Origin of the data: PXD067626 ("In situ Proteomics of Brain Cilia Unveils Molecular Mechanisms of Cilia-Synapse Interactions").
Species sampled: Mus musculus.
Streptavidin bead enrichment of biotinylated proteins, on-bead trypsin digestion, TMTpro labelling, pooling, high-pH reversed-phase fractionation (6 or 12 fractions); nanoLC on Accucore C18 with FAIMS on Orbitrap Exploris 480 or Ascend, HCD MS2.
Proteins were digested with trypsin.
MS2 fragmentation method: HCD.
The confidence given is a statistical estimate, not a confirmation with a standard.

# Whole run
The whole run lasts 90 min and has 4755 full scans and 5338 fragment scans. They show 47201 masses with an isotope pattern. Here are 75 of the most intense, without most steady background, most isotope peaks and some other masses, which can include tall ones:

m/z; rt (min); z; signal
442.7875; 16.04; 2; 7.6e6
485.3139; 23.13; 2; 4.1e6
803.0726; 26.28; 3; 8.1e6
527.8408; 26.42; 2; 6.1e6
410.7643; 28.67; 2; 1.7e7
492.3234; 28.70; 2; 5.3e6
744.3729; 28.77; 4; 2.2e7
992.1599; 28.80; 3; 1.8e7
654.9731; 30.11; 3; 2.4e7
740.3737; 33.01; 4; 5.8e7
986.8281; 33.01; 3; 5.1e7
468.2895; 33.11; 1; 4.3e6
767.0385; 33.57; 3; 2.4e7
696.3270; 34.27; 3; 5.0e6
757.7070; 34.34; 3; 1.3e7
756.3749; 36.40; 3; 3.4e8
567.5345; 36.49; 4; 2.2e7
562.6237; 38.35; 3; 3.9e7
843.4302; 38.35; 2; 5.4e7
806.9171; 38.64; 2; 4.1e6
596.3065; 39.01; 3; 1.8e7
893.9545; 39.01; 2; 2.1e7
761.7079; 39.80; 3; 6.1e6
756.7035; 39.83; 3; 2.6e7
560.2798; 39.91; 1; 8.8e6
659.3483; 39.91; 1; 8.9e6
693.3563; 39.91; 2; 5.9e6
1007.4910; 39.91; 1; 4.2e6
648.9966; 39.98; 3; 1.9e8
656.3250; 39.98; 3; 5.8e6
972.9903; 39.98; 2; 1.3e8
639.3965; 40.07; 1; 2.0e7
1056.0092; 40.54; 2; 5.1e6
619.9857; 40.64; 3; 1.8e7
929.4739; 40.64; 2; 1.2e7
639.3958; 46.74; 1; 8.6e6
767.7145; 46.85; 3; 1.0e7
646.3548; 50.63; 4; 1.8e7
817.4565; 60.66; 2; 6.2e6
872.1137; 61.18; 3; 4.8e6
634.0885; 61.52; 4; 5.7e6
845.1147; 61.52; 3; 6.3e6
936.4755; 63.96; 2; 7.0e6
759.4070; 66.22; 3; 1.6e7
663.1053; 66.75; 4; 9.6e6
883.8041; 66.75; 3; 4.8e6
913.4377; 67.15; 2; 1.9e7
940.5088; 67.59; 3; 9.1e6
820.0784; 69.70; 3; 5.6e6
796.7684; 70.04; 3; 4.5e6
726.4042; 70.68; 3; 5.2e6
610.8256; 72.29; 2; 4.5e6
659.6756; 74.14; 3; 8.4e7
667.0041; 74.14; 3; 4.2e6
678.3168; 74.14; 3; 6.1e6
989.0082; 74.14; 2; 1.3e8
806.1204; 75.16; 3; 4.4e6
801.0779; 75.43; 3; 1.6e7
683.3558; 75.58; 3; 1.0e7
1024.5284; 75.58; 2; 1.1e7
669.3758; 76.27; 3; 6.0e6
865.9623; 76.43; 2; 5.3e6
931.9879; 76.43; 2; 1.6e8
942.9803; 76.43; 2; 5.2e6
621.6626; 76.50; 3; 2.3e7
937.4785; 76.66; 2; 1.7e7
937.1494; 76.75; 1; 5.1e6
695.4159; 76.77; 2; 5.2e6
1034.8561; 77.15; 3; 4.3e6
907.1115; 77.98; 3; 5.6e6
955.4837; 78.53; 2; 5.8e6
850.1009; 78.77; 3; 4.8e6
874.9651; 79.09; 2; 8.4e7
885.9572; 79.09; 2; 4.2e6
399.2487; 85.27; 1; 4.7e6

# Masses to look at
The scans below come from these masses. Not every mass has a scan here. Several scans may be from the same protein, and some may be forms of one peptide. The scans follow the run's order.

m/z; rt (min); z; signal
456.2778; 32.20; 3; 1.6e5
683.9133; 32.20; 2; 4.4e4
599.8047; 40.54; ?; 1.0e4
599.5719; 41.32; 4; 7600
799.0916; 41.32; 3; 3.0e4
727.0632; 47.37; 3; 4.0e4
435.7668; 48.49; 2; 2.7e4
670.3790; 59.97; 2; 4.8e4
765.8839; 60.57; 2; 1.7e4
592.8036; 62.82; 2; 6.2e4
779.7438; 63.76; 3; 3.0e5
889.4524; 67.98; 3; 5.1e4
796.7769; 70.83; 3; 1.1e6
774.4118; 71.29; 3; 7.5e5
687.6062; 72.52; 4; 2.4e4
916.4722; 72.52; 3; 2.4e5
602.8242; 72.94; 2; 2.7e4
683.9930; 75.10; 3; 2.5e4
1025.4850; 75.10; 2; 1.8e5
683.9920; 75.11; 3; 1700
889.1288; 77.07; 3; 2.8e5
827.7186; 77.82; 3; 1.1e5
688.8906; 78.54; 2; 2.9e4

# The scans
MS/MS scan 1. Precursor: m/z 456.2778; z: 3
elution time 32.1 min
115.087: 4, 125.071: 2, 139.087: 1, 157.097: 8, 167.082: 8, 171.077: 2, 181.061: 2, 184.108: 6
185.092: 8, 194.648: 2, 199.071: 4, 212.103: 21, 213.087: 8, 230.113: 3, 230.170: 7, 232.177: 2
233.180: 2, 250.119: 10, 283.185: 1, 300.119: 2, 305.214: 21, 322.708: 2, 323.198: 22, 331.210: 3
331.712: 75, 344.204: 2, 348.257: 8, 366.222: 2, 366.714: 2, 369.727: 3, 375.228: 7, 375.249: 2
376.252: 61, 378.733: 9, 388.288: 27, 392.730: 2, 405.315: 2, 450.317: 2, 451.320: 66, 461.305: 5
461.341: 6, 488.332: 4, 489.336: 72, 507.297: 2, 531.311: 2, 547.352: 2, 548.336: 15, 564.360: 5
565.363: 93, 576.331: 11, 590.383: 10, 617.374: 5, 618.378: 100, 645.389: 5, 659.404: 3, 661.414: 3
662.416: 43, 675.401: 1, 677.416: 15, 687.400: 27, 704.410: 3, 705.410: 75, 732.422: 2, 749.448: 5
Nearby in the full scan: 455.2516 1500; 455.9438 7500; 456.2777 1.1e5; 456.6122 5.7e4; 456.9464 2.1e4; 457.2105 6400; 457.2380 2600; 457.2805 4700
Rank 1: (+304.21)-AIESPNK(+304.21) (prob. 99%)
Peak annotations: 618.378 (b3) | 565.363 (y2) | 331.712 (y3^2+) | 705.410 (b4) | 489.336 (b2) | 451.320 (y1) | 376.252 (b1) | 662.416 (y3) | 687.400 (b4-H2O) | 323.198 (y3-NH3^2+) | 305.214 (intact tag) | 212.103 (int(PN)) | 548.336 (y2-NH3) | 677.416 (a4) | 590.383 (a3) | 348.257 (a1) | 185.092 (int(SP)) | 157.097 (int(SP-CO)) | 167.082 (int(SP-H2O)) | 375.228 (y4^2+) | 184.108 (int(PN-CO)) | 461.341 (a2) | 645.389 (y3-NH3) | 749.448 (y4) | 366.222 (y4-H2O^2+) | 366.714 (y4-NH3^2+) | 732.422 (y4-NH3) | 547.352 (y2-H2O) | 283.185 (y2^2+)

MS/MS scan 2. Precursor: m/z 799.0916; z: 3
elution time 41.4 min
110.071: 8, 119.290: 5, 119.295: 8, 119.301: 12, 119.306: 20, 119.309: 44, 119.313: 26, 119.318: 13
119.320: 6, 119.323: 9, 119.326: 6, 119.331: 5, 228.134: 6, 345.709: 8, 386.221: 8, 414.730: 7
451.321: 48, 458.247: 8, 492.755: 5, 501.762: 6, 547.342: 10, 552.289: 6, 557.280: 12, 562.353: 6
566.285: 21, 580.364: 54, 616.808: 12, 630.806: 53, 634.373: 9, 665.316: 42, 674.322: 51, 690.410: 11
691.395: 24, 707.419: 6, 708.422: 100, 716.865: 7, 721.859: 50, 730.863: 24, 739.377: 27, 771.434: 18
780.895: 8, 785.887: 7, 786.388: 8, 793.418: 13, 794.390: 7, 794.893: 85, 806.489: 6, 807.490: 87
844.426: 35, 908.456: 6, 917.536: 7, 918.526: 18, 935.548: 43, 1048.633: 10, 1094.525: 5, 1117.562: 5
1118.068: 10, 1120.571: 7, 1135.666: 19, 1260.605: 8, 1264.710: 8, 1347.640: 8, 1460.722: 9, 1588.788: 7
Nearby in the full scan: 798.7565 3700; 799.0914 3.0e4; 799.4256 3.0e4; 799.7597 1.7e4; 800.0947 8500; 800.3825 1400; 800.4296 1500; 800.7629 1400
Rank 1: (+304.21)-LESHGSSEESLQVQEK(+304.21) (prob. 99%)
Peak annotations: 708.422 (y3) | 807.490 (y4) | 794.893 (b12^2+) | 580.364 (y2) | 630.806 (b9^2+) | 674.322 (b10^2+) | 721.859 (b11-H2O^2+) | 451.321 (y1) | 935.548 (y5) | 665.316 (b10-H2O^2+) | 844.426 (b13^2+) | 691.395 (y3-NH3) | 730.863 (b11^2+) | 566.285 (b8^2+) | 1135.666 (y7) | 918.526 (y5-NH3) | 771.434 (b4) | 793.418 (precursor-NH3^3+) | 557.280 (b8-H2O^2+) | 690.410 (y3-H2O) | 1048.633 (y6) | 547.342 (b2) | 1460.722 (b11) | 634.373 (b3) | 110.071 (imm(H)) | 458.247 (b6^2+) | 386.221 (b4^2+) | 1260.605 (b9) | 786.388 (b12-H2O^2+ M+1) | 345.709 (y3-H2O^2+) | 1347.640 (b10) | 1264.710 (y8) | 917.536 (y5-H2O) | 414.730 (b5^2+) | 1588.788 (b12) | 785.887 (b12-H2O^2+) | 228.134 (int(QV)) | 562.353 (y2-H2O) | 908.456 (b14^2+) | 501.762 (b7^2+) | 492.755 (b7-H2O^2+)

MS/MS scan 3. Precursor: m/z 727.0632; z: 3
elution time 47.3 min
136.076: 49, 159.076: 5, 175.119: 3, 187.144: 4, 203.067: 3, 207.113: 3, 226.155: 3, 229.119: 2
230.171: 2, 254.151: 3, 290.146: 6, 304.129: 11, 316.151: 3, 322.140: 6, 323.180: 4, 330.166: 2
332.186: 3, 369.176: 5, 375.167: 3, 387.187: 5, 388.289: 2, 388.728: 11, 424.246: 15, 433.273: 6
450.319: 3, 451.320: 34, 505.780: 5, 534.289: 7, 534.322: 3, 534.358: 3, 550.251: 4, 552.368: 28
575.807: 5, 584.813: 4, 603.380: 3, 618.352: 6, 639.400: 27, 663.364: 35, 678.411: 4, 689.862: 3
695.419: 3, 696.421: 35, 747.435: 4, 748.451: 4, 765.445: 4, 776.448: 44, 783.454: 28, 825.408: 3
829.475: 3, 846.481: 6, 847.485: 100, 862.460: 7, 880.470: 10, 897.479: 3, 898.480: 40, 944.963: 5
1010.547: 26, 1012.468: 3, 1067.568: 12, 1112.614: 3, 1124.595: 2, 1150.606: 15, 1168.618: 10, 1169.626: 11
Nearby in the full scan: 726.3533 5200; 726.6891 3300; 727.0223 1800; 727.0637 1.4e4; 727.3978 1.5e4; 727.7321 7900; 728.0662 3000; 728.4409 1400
Rank 1: (+304.21)-QTEIAYGTLDSGSTK(+304.21) (prob. 99%)
Peak annotations: 847.485 (b5) | 136.076 (imm(Y)) | 776.448 (b4) | 898.480 (y6) | 663.364 (b3) | 696.421 (y4) | 451.320 (y1) | 552.368 (y2) | 783.454 (y5) | 639.400 (y3) | 1010.547 (b6) | 1150.606 (b8-H2O) | 1067.568 (b7) | 304.129 (int(YGT-H2O)) | 1169.626 (y9) | 880.470 (y6-H2O) | 1168.618 (b8) | 322.140 (int(YGT)) | 433.273 (b1) | 387.187 (int(GTLD)) | 159.076 (int(GT)) | 678.411 (y4-H2O) | 765.445 (y5-H2O) | 748.451 (a4) | 534.322 (b2) | 1112.614 (y8) | 829.475 (b5-H2O) | 203.067 (int(DS)) | 316.151 (int(LDS)) | 534.358 (y2-H2O) | 330.166 (int(TLD)) | 229.119 (int(LD))

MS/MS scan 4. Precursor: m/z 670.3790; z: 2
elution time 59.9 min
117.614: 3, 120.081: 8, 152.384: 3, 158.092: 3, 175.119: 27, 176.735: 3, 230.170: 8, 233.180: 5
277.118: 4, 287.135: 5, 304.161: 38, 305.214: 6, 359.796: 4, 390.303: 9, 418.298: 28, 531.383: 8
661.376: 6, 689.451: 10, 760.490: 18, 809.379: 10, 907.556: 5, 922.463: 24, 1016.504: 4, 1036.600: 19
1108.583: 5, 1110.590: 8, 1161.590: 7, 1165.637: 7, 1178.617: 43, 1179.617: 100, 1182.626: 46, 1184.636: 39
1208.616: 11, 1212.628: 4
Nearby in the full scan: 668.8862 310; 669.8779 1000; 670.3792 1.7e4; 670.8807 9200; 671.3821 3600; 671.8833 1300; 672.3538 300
Rank 1: (+304.21)-IISAAFEER (prob. 99%)
Peak annotations: 304.161 (y2) | 418.298 (b1) | 175.119 (y1) | 922.463 (y8) | 1036.600 (b7) | 760.490 (b5) | 689.451 (b4) | 809.379 (y7) | 390.303 (a1) | 120.081 (imm(F)) | 531.383 (b2) | 1165.637 (b8) | 661.376 (precursor-H2O^2+) | 305.214 (intact tag) | 907.556 (b6) | 287.135 (y2-NH3) | 277.118 (int(FE)) | 158.092 (y1-NH3)

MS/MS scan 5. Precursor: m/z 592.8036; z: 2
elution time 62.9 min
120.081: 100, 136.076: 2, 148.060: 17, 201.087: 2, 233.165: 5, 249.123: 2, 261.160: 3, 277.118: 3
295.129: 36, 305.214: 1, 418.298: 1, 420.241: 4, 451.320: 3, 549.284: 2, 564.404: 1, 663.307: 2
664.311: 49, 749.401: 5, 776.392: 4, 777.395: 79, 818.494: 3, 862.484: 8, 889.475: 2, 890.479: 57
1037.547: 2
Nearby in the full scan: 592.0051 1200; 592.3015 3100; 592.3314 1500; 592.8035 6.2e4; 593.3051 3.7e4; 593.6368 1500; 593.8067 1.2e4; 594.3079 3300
Rank 1: (+304.21)-DEDLLFE (prob. 99%)
Peak annotations: 120.081 (imm(F)) | 777.395 (b4) | 890.479 (b5) | 664.311 (b3) | 295.129 (y2) | 148.060 (y1) | 862.484 (a5) | 233.165 (int(LF-CO)) | 749.401 (a4) | 420.241 (b1) | 277.118 (y2-H2O) | 261.160 (int(LF)) | 1037.547 (b6) | 549.284 (b2) | 305.214 (intact tag)

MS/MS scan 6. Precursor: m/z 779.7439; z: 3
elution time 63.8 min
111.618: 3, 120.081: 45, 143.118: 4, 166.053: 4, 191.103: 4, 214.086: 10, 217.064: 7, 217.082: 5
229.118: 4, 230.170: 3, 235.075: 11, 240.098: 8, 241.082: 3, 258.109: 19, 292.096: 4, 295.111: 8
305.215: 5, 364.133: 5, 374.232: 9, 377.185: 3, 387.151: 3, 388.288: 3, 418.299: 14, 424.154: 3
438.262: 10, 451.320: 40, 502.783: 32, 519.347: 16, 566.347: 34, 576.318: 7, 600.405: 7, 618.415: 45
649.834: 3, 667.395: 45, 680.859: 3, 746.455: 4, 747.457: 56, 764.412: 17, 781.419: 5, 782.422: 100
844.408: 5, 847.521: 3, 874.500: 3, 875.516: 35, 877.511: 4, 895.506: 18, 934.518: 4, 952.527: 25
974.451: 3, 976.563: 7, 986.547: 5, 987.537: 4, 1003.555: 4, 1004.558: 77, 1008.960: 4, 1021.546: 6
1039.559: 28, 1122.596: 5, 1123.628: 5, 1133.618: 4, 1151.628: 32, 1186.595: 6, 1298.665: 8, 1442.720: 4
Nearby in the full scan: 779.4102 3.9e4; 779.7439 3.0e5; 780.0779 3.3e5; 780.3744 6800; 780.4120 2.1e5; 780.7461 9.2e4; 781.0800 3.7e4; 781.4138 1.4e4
Rank 1: (+304.21)-LTVEQEFM(+15.99)SGIDTDK(+304.21) (prob. 99%)
Peak annotations: 782.422 (y4) | 1004.558 (b6) | 747.457 (b4) | 667.395 (y3) | 120.081 (imm(F)) | 618.415 (b3) | 451.320 (y1) | 875.516 (b5) | 566.347 (y2) | 1151.628 (b7) | 1039.559 (y7) | 952.527 (y6) | 258.109 (int(EQ)) | 895.506 (y5) | 764.412 (y4-H2O) | 519.347 (b2) | 418.299 (b1) | 235.075 (int(M(+15.99)S)) | 240.098 (int(EQ-H2O)) | 1298.665 (b8) | 295.111 (int(FM(+15.99))) | 217.064 (int(M(+15.99)S-H2O)) | 600.405 (b3-H2O) | 976.563 (a6) | 1186.595 (y8) | 1021.546 (y7-H2O) | 1123.628 (a7) | 1122.596 (y8-CH4SO) | 305.215 (intact tag) | 986.547 (b6-H2O) | 217.082 (int(DT)) | 934.518 (y6-H2O) | 1442.720 (b10) | 987.537 (b6-NH3) | 292.096 (int(M(+15.99)SG)) | 229.118 (int(VE)) | 1133.618 (b7-H2O) | 387.151 (int(EQE)) | 847.521 (a5) | 424.154 (int(EFM(+15.99)))

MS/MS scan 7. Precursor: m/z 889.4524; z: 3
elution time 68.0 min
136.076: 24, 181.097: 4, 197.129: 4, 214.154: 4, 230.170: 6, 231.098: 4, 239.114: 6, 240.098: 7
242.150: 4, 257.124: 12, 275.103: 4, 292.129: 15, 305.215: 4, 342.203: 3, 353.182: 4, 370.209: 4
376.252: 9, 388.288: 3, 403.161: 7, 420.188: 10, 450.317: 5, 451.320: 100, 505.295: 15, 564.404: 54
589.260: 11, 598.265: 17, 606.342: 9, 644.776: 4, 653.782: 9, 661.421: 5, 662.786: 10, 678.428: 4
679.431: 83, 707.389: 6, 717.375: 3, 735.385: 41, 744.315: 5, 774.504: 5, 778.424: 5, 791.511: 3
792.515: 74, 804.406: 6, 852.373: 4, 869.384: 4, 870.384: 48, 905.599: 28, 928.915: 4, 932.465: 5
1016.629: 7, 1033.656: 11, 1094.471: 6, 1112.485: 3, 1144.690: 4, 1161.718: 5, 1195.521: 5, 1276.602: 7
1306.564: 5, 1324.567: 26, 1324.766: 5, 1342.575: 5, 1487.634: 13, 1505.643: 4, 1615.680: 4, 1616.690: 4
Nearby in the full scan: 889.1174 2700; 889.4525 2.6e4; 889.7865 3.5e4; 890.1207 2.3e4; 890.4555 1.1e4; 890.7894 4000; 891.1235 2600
Rank 1: (+304.21)-AETQC(+57.02)QSAEYEC(+57.02)LLN(+0.98)IK(+304.21) (prob. 50%); none of these (prob. 50%)
Peak annotations: 451.320 (y1) | 679.431 (y3) | 792.515 (y4) | 564.404 (y2) | 735.385 (y9-NH3^2+) | 905.599 (y5) | 136.076 (imm(Y)) | 505.295 (b2) | 376.252 (b1) | 606.342 (b3) | 661.421 (y3-H2O) | 774.504 (y4-H2O) | 305.215 (intact tag) | 231.098 (int(ET)) | 717.375 (b4-NH3) | 342.203 (int(LLN(+0.98)))

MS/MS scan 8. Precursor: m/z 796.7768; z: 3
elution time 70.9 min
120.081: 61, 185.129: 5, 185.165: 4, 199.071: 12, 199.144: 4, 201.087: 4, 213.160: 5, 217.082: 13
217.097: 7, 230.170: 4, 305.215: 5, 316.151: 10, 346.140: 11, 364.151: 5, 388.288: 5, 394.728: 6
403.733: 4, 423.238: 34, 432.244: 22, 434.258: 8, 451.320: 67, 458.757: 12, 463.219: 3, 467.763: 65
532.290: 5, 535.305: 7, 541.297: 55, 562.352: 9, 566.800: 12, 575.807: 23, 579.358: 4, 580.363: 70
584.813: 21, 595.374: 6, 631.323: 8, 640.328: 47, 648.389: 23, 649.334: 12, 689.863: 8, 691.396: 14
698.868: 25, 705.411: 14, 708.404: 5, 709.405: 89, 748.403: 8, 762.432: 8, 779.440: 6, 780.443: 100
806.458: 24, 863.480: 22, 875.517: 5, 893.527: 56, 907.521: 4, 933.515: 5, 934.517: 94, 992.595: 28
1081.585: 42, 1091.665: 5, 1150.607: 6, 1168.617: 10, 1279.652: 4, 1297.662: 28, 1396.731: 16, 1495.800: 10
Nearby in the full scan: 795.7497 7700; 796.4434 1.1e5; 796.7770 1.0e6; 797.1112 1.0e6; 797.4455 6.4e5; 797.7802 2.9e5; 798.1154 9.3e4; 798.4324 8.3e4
Rank 1: (+304.21)-ETLGTGAFSEVVLAEEK(+304.21) (prob. 99%)
Peak annotations: 780.443 (y4) | 934.517 (b7) | 709.405 (y3) | 580.363 (y2) | 451.320 (y1) | 120.081 (imm(F)) | 893.527 (y5) | 1081.585 (b8) | 1297.662 (b10) | 992.595 (y6) | 806.458 (b5) | 648.389 (b3) | 863.480 (b6) | 1396.731 (b11) | 705.411 (b4) | 691.396 (y3-H2O) | 217.082 (int(SE)) | 199.071 (int(SE-H2O)) | 346.140 (int(FSE-H2O)) | 316.151 (int(SEV)) | 1495.800 (b12) | 1168.617 (b9) | 562.352 (y2-H2O) | 762.432 (y4-H2O) | 434.258 (b1) | 535.305 (b2) | 1150.607 (b9-H2O) | 305.215 (intact tag) | 1091.665 (y7) | 185.129 (int(LA)) | 364.151 (int(FSE)) | 875.517 (y5-H2O) | 213.160 (int(VL)) | 185.165 (int(VL-CO)) | 1279.652 (b10-H2O) | 201.087 (int(AE)) | 199.144 (int(VV)) | 463.219 (int(FSEV))

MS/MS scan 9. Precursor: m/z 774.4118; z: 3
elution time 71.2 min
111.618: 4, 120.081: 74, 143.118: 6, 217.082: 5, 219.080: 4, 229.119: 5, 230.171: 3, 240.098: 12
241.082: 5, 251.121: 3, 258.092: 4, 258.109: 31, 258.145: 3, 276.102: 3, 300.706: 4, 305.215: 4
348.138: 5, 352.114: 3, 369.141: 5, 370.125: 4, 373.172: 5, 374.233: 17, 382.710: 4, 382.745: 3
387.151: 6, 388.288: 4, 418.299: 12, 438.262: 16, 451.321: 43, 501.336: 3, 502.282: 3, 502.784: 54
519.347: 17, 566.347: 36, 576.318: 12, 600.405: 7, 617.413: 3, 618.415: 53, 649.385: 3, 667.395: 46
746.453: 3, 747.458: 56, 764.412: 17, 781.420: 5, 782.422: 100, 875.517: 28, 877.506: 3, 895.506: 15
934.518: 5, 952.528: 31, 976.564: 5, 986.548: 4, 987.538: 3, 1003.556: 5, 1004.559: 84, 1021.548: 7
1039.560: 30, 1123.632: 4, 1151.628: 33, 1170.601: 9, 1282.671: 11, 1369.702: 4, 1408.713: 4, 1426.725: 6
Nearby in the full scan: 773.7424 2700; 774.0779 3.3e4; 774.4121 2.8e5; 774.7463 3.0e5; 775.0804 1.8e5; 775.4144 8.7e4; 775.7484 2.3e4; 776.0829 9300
Relative to scan 6, the neutral mass is about 16.00 Da lighter. Shared peaks include that scan's b7, y1, y2, y3, y4, y5, y6 and y7. Moved by the same mass: that scan's b8 to 1282.671, b10 to 1426.725, y8 to 1170.601.
Rank 1: (+304.21)-LTVEQEFMSGIDTDK(+304.21) (prob. 99%)
Peak annotations: 782.422 (y4) | 1004.559 (b6) | 120.081 (imm(F)) | 747.458 (b4) | 618.415 (b3) | 667.395 (y3) | 451.321 (y1) | 566.347 (y2) | 1151.628 (b7) | 258.109 (int(EQ)) | 952.528 (y6) | 1039.560 (y7) | 875.517 (b5) | 764.412 (y4-H2O) | 519.347 (b2) | 895.506 (y5) | 418.299 (b1) | 240.098 (int(EQ-H2O)) | 1282.671 (b8) | 1170.601 (y8) | 1021.548 (y7-H2O) | 600.405 (b3-H2O) | 387.151 (int(EQE)) | 1426.725 (b10) | 369.141 (int(EQE-H2O)) | 217.082 (int(DT)) | 976.564 (a6) | 373.172 (int(SGID)) | 229.119 (int(VE)) | 934.518 (y6-H2O) | 305.215 (intact tag) | 1408.713 (b10-H2O) | 1123.632 (a7) | 219.080 (int(MS)) | 258.092 (int(MSG-H2O)) | 986.548 (b6-H2O) | 1369.702 (b9) | 382.710 (y4-H2O^2+) | 987.538 (b6-NH3) | 258.145 (int(SGI)) | 501.336 (b2-H2O) | 276.102 (int(MSG)) | 649.385 (y3-H2O)

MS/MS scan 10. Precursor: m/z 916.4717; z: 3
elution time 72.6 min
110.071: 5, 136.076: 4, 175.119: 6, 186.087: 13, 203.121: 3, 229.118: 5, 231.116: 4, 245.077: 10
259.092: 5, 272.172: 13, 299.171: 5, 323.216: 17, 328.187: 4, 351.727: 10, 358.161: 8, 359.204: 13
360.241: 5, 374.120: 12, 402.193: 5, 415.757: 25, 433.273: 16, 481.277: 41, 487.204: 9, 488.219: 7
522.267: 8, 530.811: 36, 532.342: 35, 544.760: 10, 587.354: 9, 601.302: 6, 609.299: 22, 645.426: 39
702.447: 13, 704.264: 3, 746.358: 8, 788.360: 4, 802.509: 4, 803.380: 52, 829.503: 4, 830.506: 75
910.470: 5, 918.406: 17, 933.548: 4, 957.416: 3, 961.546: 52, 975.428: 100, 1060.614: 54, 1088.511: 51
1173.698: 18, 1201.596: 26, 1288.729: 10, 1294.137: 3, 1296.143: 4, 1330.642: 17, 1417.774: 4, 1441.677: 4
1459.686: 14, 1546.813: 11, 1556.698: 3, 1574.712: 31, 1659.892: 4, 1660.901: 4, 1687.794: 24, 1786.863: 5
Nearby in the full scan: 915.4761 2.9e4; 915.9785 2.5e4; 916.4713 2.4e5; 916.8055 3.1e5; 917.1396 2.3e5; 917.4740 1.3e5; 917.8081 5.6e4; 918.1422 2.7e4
Rank 1: (+304.21)-QVLGQMVIDEELLGDGHSYSPR (prob. 99%)
Peak annotations: 975.428 (y9) | 830.506 (b5) | 1060.614 (b7) | 961.546 (b6) | 803.380 (y7) | 1088.511 (y10) | 645.426 (b3) | 532.342 (b2) | 1574.712 (y14) | 1201.596 (y11) | 1687.794 (y15) | 609.299 (y5) | 1173.698 (b8) | 1330.642 (y12) | 918.406 (y8) | 433.273 (b1) | 1459.686 (y13) | 702.447 (b4) | 186.087 (int(GQ)) | 359.204 (y3) | 272.172 (y2) | 374.120 (int(DEE)) | 1546.813 (b11) | 245.077 (int(DE)) | 1288.729 (b9) | 544.760 (y10^2+) | 487.204 (int(IDEE)) | 522.267 (y4) | 358.161 (int(IDE)) | 746.358 (y6) | 488.219 (y9^2+) | 601.302 (y11^2+) | 175.119 (y1) | 1786.863 (y16) | 229.118 (int(ID)) | 299.171 (int(LGQ)) | 910.470 (precursor-H2O^3+) | 259.092 (int(EE)) | 402.193 (y7^2+) | 110.071 (imm(H)) | 136.076 (imm(Y)) | 1660.901 (b12 M+1) | 933.548 (a6) | 328.187 (int(VID)) | 1417.774 (b10) | 1659.892 (b12) | 231.116 (int(MV)) | 802.509 (a5) | 1441.677 (y13-H2O) | 957.416 (y9-H2O) | 1556.698 (y14-H2O) | 203.121 (int(MV-CO))

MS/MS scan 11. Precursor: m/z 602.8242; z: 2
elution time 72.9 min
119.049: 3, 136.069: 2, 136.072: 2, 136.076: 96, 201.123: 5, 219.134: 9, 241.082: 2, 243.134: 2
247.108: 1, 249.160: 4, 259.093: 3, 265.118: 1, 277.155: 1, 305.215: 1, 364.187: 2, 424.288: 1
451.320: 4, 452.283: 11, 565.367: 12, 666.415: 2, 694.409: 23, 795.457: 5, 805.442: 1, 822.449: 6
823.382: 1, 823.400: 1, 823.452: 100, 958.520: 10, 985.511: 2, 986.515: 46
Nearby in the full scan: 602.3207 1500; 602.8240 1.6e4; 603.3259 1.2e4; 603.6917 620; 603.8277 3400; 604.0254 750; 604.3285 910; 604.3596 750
Rank 1: (+304.21)-FLEEYLS (prob. 98%)
Peak annotations: 823.452 (b4) | 136.076 (imm(Y)) | 986.515 (b5) | 694.409 (b3) | 565.367 (b2) | 452.283 (b1) | 958.520 (a5) | 219.134 (y2) | 201.123 (y2-H2O) | 795.457 (a4) | 249.160 (int(YL-CO)) | 259.093 (int(EE)) | 364.187 (y3-H2O) | 243.134 (int(LE)) | 666.415 (a3) | 241.082 (int(EE-H2O)) | 277.155 (int(YL)) | 424.288 (a1) | 305.215 (intact tag) | 805.442 (b4-H2O)

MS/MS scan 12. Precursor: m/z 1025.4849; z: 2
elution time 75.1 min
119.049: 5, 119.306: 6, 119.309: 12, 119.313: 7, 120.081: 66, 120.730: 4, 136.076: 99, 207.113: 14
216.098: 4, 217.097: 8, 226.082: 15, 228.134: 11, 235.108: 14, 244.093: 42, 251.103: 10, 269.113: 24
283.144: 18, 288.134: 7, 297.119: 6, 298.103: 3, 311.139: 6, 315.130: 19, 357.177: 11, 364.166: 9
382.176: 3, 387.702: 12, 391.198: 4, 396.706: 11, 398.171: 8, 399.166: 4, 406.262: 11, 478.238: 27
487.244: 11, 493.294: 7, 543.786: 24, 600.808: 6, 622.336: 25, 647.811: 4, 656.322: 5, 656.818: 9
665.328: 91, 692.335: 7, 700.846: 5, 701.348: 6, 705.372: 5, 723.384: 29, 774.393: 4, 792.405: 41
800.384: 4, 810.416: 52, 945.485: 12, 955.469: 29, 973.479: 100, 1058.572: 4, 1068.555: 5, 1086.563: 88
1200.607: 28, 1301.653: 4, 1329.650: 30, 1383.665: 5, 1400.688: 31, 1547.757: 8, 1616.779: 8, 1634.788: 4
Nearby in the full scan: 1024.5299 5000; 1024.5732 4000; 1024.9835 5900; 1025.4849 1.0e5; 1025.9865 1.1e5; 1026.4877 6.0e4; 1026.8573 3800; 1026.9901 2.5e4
Rank 1: (+304.21)-TSETSYLNEAFSFYS (prob. 99%)
Peak annotations: 973.479 (b6) | 136.076 (imm(Y)) | 1086.563 (b7) | 120.081 (imm(F)) | 810.416 (b5) | 244.093 (int(NE)) | 792.405 (b5-H2O) | 1400.688 (b10) | 1329.650 (b9) | 723.384 (b4) | 955.469 (b6-H2O) | 1200.607 (b8) | 622.336 (b3) | 269.113 (y2) | 315.130 (int(NEA)) | 283.144 (int(FY-CO)) | 226.082 (int(NE-H2O)) | 207.113 (int(FS-CO)) | 235.108 (int(FS)) | 945.485 (a6) | 228.134 (int(LN)) | 357.177 (int(LNE)) | 406.262 (b1) | 251.103 (y2-H2O) | 364.166 (int(FSF-H2O)) | 1616.779 (b12-H2O) | 398.171 (y3-H2O) | 1547.757 (b11) | 217.097 (int(FS-H2O)) | 493.294 (b2) | 297.119 (int(NEA-H2O)) | 311.139 (int(FY)) | 1383.665 (b10-NH3) | 1068.555 (b7-H2O) | 705.372 (b4-H2O) | 391.198 (int(YLN)) | 1634.788 (b12) | 216.098 (int(NE-CO)) | 1058.572 (a7) | 1301.653 (a9) | 382.176 (int(FSF))

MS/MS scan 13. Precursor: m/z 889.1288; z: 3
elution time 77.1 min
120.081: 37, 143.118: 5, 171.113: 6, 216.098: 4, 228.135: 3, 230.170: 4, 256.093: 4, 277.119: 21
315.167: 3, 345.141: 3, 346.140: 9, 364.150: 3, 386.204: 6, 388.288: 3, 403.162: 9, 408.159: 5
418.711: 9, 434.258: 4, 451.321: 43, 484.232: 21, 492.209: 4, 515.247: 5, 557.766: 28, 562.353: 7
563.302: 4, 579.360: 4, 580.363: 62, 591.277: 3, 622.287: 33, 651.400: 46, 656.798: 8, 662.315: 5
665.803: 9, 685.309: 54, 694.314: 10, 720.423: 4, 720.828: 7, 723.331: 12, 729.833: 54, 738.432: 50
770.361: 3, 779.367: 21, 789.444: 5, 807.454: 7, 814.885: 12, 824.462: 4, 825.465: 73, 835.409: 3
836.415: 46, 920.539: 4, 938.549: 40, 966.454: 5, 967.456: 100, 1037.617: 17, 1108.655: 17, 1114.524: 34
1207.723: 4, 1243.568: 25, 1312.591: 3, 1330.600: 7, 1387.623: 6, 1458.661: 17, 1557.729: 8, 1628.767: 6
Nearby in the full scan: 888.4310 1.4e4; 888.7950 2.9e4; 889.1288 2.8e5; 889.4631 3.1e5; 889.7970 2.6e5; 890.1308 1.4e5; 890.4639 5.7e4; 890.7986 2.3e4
Rank 1: (+304.21)-EEC(+57.02)LMFESGAVAVLSSAEK(+304.21) (prob. 99%)
Peak annotations: 967.456 (b5) | 825.465 (y5) | 580.363 (y2) | 738.432 (y4) | 651.400 (y3) | 836.415 (b4) | 451.321 (y1) | 938.549 (y6) | 120.081 (imm(F)) | 1114.524 (b6) | 1243.568 (b7) | 277.119 (int(FE)) | 1458.661 (b10) | 1108.655 (y8) | 1037.617 (y7) | 723.331 (b3) | 346.140 (int(FES-H2O)) | 1557.729 (b11) | 807.454 (y5-H2O) | 1330.600 (b8) | 562.353 (y2-H2O) | 171.113 (int(AV)) | 1628.767 (b12) | 1387.623 (b9) | 143.118 (int(AV-CO)) | 408.159 (int(MFE)) | 920.539 (y6-H2O) | 720.423 (y4-H2O) | 563.302 (b2) | 434.258 (b1) | 216.098 (int(SGA)) | 1207.723 (y9) | 315.167 (int(SGAV)) | 228.135 (int(GAV)) | 1312.591 (b8-H2O) | 364.150 (int(FES)) | 345.141 (int(ESGA))

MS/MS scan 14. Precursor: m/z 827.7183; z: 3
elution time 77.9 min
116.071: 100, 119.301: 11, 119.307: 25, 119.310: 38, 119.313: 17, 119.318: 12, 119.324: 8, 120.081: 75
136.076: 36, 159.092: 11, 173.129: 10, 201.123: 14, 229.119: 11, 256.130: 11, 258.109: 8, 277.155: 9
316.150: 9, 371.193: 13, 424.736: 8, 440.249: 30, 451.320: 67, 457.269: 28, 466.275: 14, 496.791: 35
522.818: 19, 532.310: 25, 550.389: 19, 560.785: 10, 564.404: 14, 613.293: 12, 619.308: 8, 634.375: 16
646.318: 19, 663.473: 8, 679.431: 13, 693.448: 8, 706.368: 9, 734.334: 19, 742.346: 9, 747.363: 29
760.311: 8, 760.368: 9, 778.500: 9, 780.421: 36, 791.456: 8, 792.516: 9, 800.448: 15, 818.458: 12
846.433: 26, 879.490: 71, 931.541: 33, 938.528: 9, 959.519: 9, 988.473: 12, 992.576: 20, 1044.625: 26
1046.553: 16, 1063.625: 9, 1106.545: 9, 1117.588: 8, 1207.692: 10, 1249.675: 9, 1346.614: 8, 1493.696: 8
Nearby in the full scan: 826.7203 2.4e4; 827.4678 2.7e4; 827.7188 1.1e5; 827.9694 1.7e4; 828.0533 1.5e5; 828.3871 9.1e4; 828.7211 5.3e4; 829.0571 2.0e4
Rank 1: (+304.21)-FDGGVVIAADM(+15.99)LGS(+79.97)YGS(+79.97)LAR selected as M+2 (prob. 50%); (+304.21)-FDGGVVIAADM(+15.99)LGS(+79.97)Y(+79.97)GSLAR selected as M+2 (prob. 15%); (+304.21)-FDGGVVIAADM(+15.99)LGSY(+79.97)GS(+79.97)LAR selected as M+2 (prob. 15%); none of these (prob. 20%)
The fragments leave the site open.
Peak annotations for the first candidate: 120.081 (imm(F)) | 879.490 (b6) | 136.076 (imm(Y)) | 780.421 (b5) | 992.576 (b7) | 371.193 (int(IAAD)) | 1249.675 (b10) | 258.109 (int(AAD))

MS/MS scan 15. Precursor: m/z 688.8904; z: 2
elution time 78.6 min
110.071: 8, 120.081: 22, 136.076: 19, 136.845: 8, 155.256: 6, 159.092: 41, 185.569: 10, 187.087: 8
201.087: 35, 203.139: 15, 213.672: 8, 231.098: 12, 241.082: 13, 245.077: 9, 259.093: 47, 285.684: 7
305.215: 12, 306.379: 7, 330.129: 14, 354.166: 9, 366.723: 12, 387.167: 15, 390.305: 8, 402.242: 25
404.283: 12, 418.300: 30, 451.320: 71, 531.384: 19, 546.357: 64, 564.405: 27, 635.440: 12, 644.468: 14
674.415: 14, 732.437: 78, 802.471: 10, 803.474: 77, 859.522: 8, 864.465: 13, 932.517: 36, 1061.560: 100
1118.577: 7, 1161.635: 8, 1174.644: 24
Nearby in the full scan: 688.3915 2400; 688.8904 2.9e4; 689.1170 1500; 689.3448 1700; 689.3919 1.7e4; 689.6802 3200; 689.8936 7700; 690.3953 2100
Rank 1: (+304.21)-IQWAEELIA (prob. 99%)
Peak annotations: 1061.560 (b6) | 732.437 (b3) | 803.474 (b4) | 546.357 (b2) | 259.093 (int(EE)) | 159.092 (imm(W)) | 932.517 (b5) | 201.087 (int(AE)) | 418.300 (b1) | 1174.644 (b7) | 203.139 (y2) | 387.167 (int(WAE)) | 330.129 (int(AEE)) | 241.082 (int(EE-H2O)) | 305.215 (intact tag) | 231.098 (int(EE-CO)) | 390.305 (a1)

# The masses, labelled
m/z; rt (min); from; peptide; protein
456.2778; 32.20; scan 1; (+304.21)-AIESPNK(+304.21); Reep5
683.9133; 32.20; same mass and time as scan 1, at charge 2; (+304.21)-AIESPNK(+304.21); Reep5
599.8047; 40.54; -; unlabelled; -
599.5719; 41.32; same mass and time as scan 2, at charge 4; (+304.21)-LESHGSSEESLQVQEK(+304.21); Vcan
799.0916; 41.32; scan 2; (+304.21)-LESHGSSEESLQVQEK(+304.21); Vcan
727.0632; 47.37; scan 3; (+304.21)-QTEIAYGTLDSGSTK(+304.21); Gria2 (or a close relative)
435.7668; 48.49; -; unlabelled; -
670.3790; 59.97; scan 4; (+304.21)-IISAAFEER; Vps33a
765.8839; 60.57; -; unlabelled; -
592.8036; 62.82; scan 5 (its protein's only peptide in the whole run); (+304.21)-DEDLLFE; Atp6v1d (rests on one peptide)
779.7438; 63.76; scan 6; (+304.21)-LTVEQEFM(+15.99)SGIDTDK(+304.21); Vps33a
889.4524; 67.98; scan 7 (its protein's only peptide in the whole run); (+304.21)-AETQC(+57.02)QSAEYEC(+57.02)LLN(+0.98)IK(+304.21) (only a guess); Krt24 (or a close relative), a contaminant, if the peptide is right (rests on one peptide)
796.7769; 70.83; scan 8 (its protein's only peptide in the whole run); (+304.21)-ETLGTGAFSEVVLAEEK(+304.21); Camk1d (rests on one peptide)
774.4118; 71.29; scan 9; (+304.21)-LTVEQEFMSGIDTDK(+304.21); Vps33a
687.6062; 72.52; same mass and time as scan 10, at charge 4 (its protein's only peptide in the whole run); (+304.21)-QVLGQMVIDEELLGDGHSYSPR; Psmb4 (rests on one peptide)
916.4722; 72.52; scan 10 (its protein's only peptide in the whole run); (+304.21)-QVLGQMVIDEELLGDGHSYSPR; Psmb4 (rests on one peptide)
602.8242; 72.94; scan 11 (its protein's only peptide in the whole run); (+304.21)-FLEEYLS; Dad1 (rests on one peptide)
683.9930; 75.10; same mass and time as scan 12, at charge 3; (+304.21)-TSETSYLNEAFSFYS; Scai
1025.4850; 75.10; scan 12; (+304.21)-TSETSYLNEAFSFYS; Scai
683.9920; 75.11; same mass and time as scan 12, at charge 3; (+304.21)-TSETSYLNEAFSFYS; Scai
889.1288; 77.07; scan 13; (+304.21)-EEC(+57.02)LMFESGAVAVLSSAEK(+304.21); Synj1
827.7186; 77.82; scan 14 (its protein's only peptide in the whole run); (+304.21)-FDGGVVIAADM(+15.99)LGS(+79.97)YGS(+79.97)LAR selected as M+2 (uncertain); Psmb4, if the peptide is right (rests on one peptide)
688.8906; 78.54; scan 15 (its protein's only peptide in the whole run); (+304.21)-IQWAEELIA; Clybl (rests on one peptide)

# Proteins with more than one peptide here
- Scans 4, 6 and 9: 2 peptides of Vacuolar protein sorting-associated protein 33A (Vps33a, Q9D2N9). These scans cover residues 319-327 and 376-390 of its 598 residues.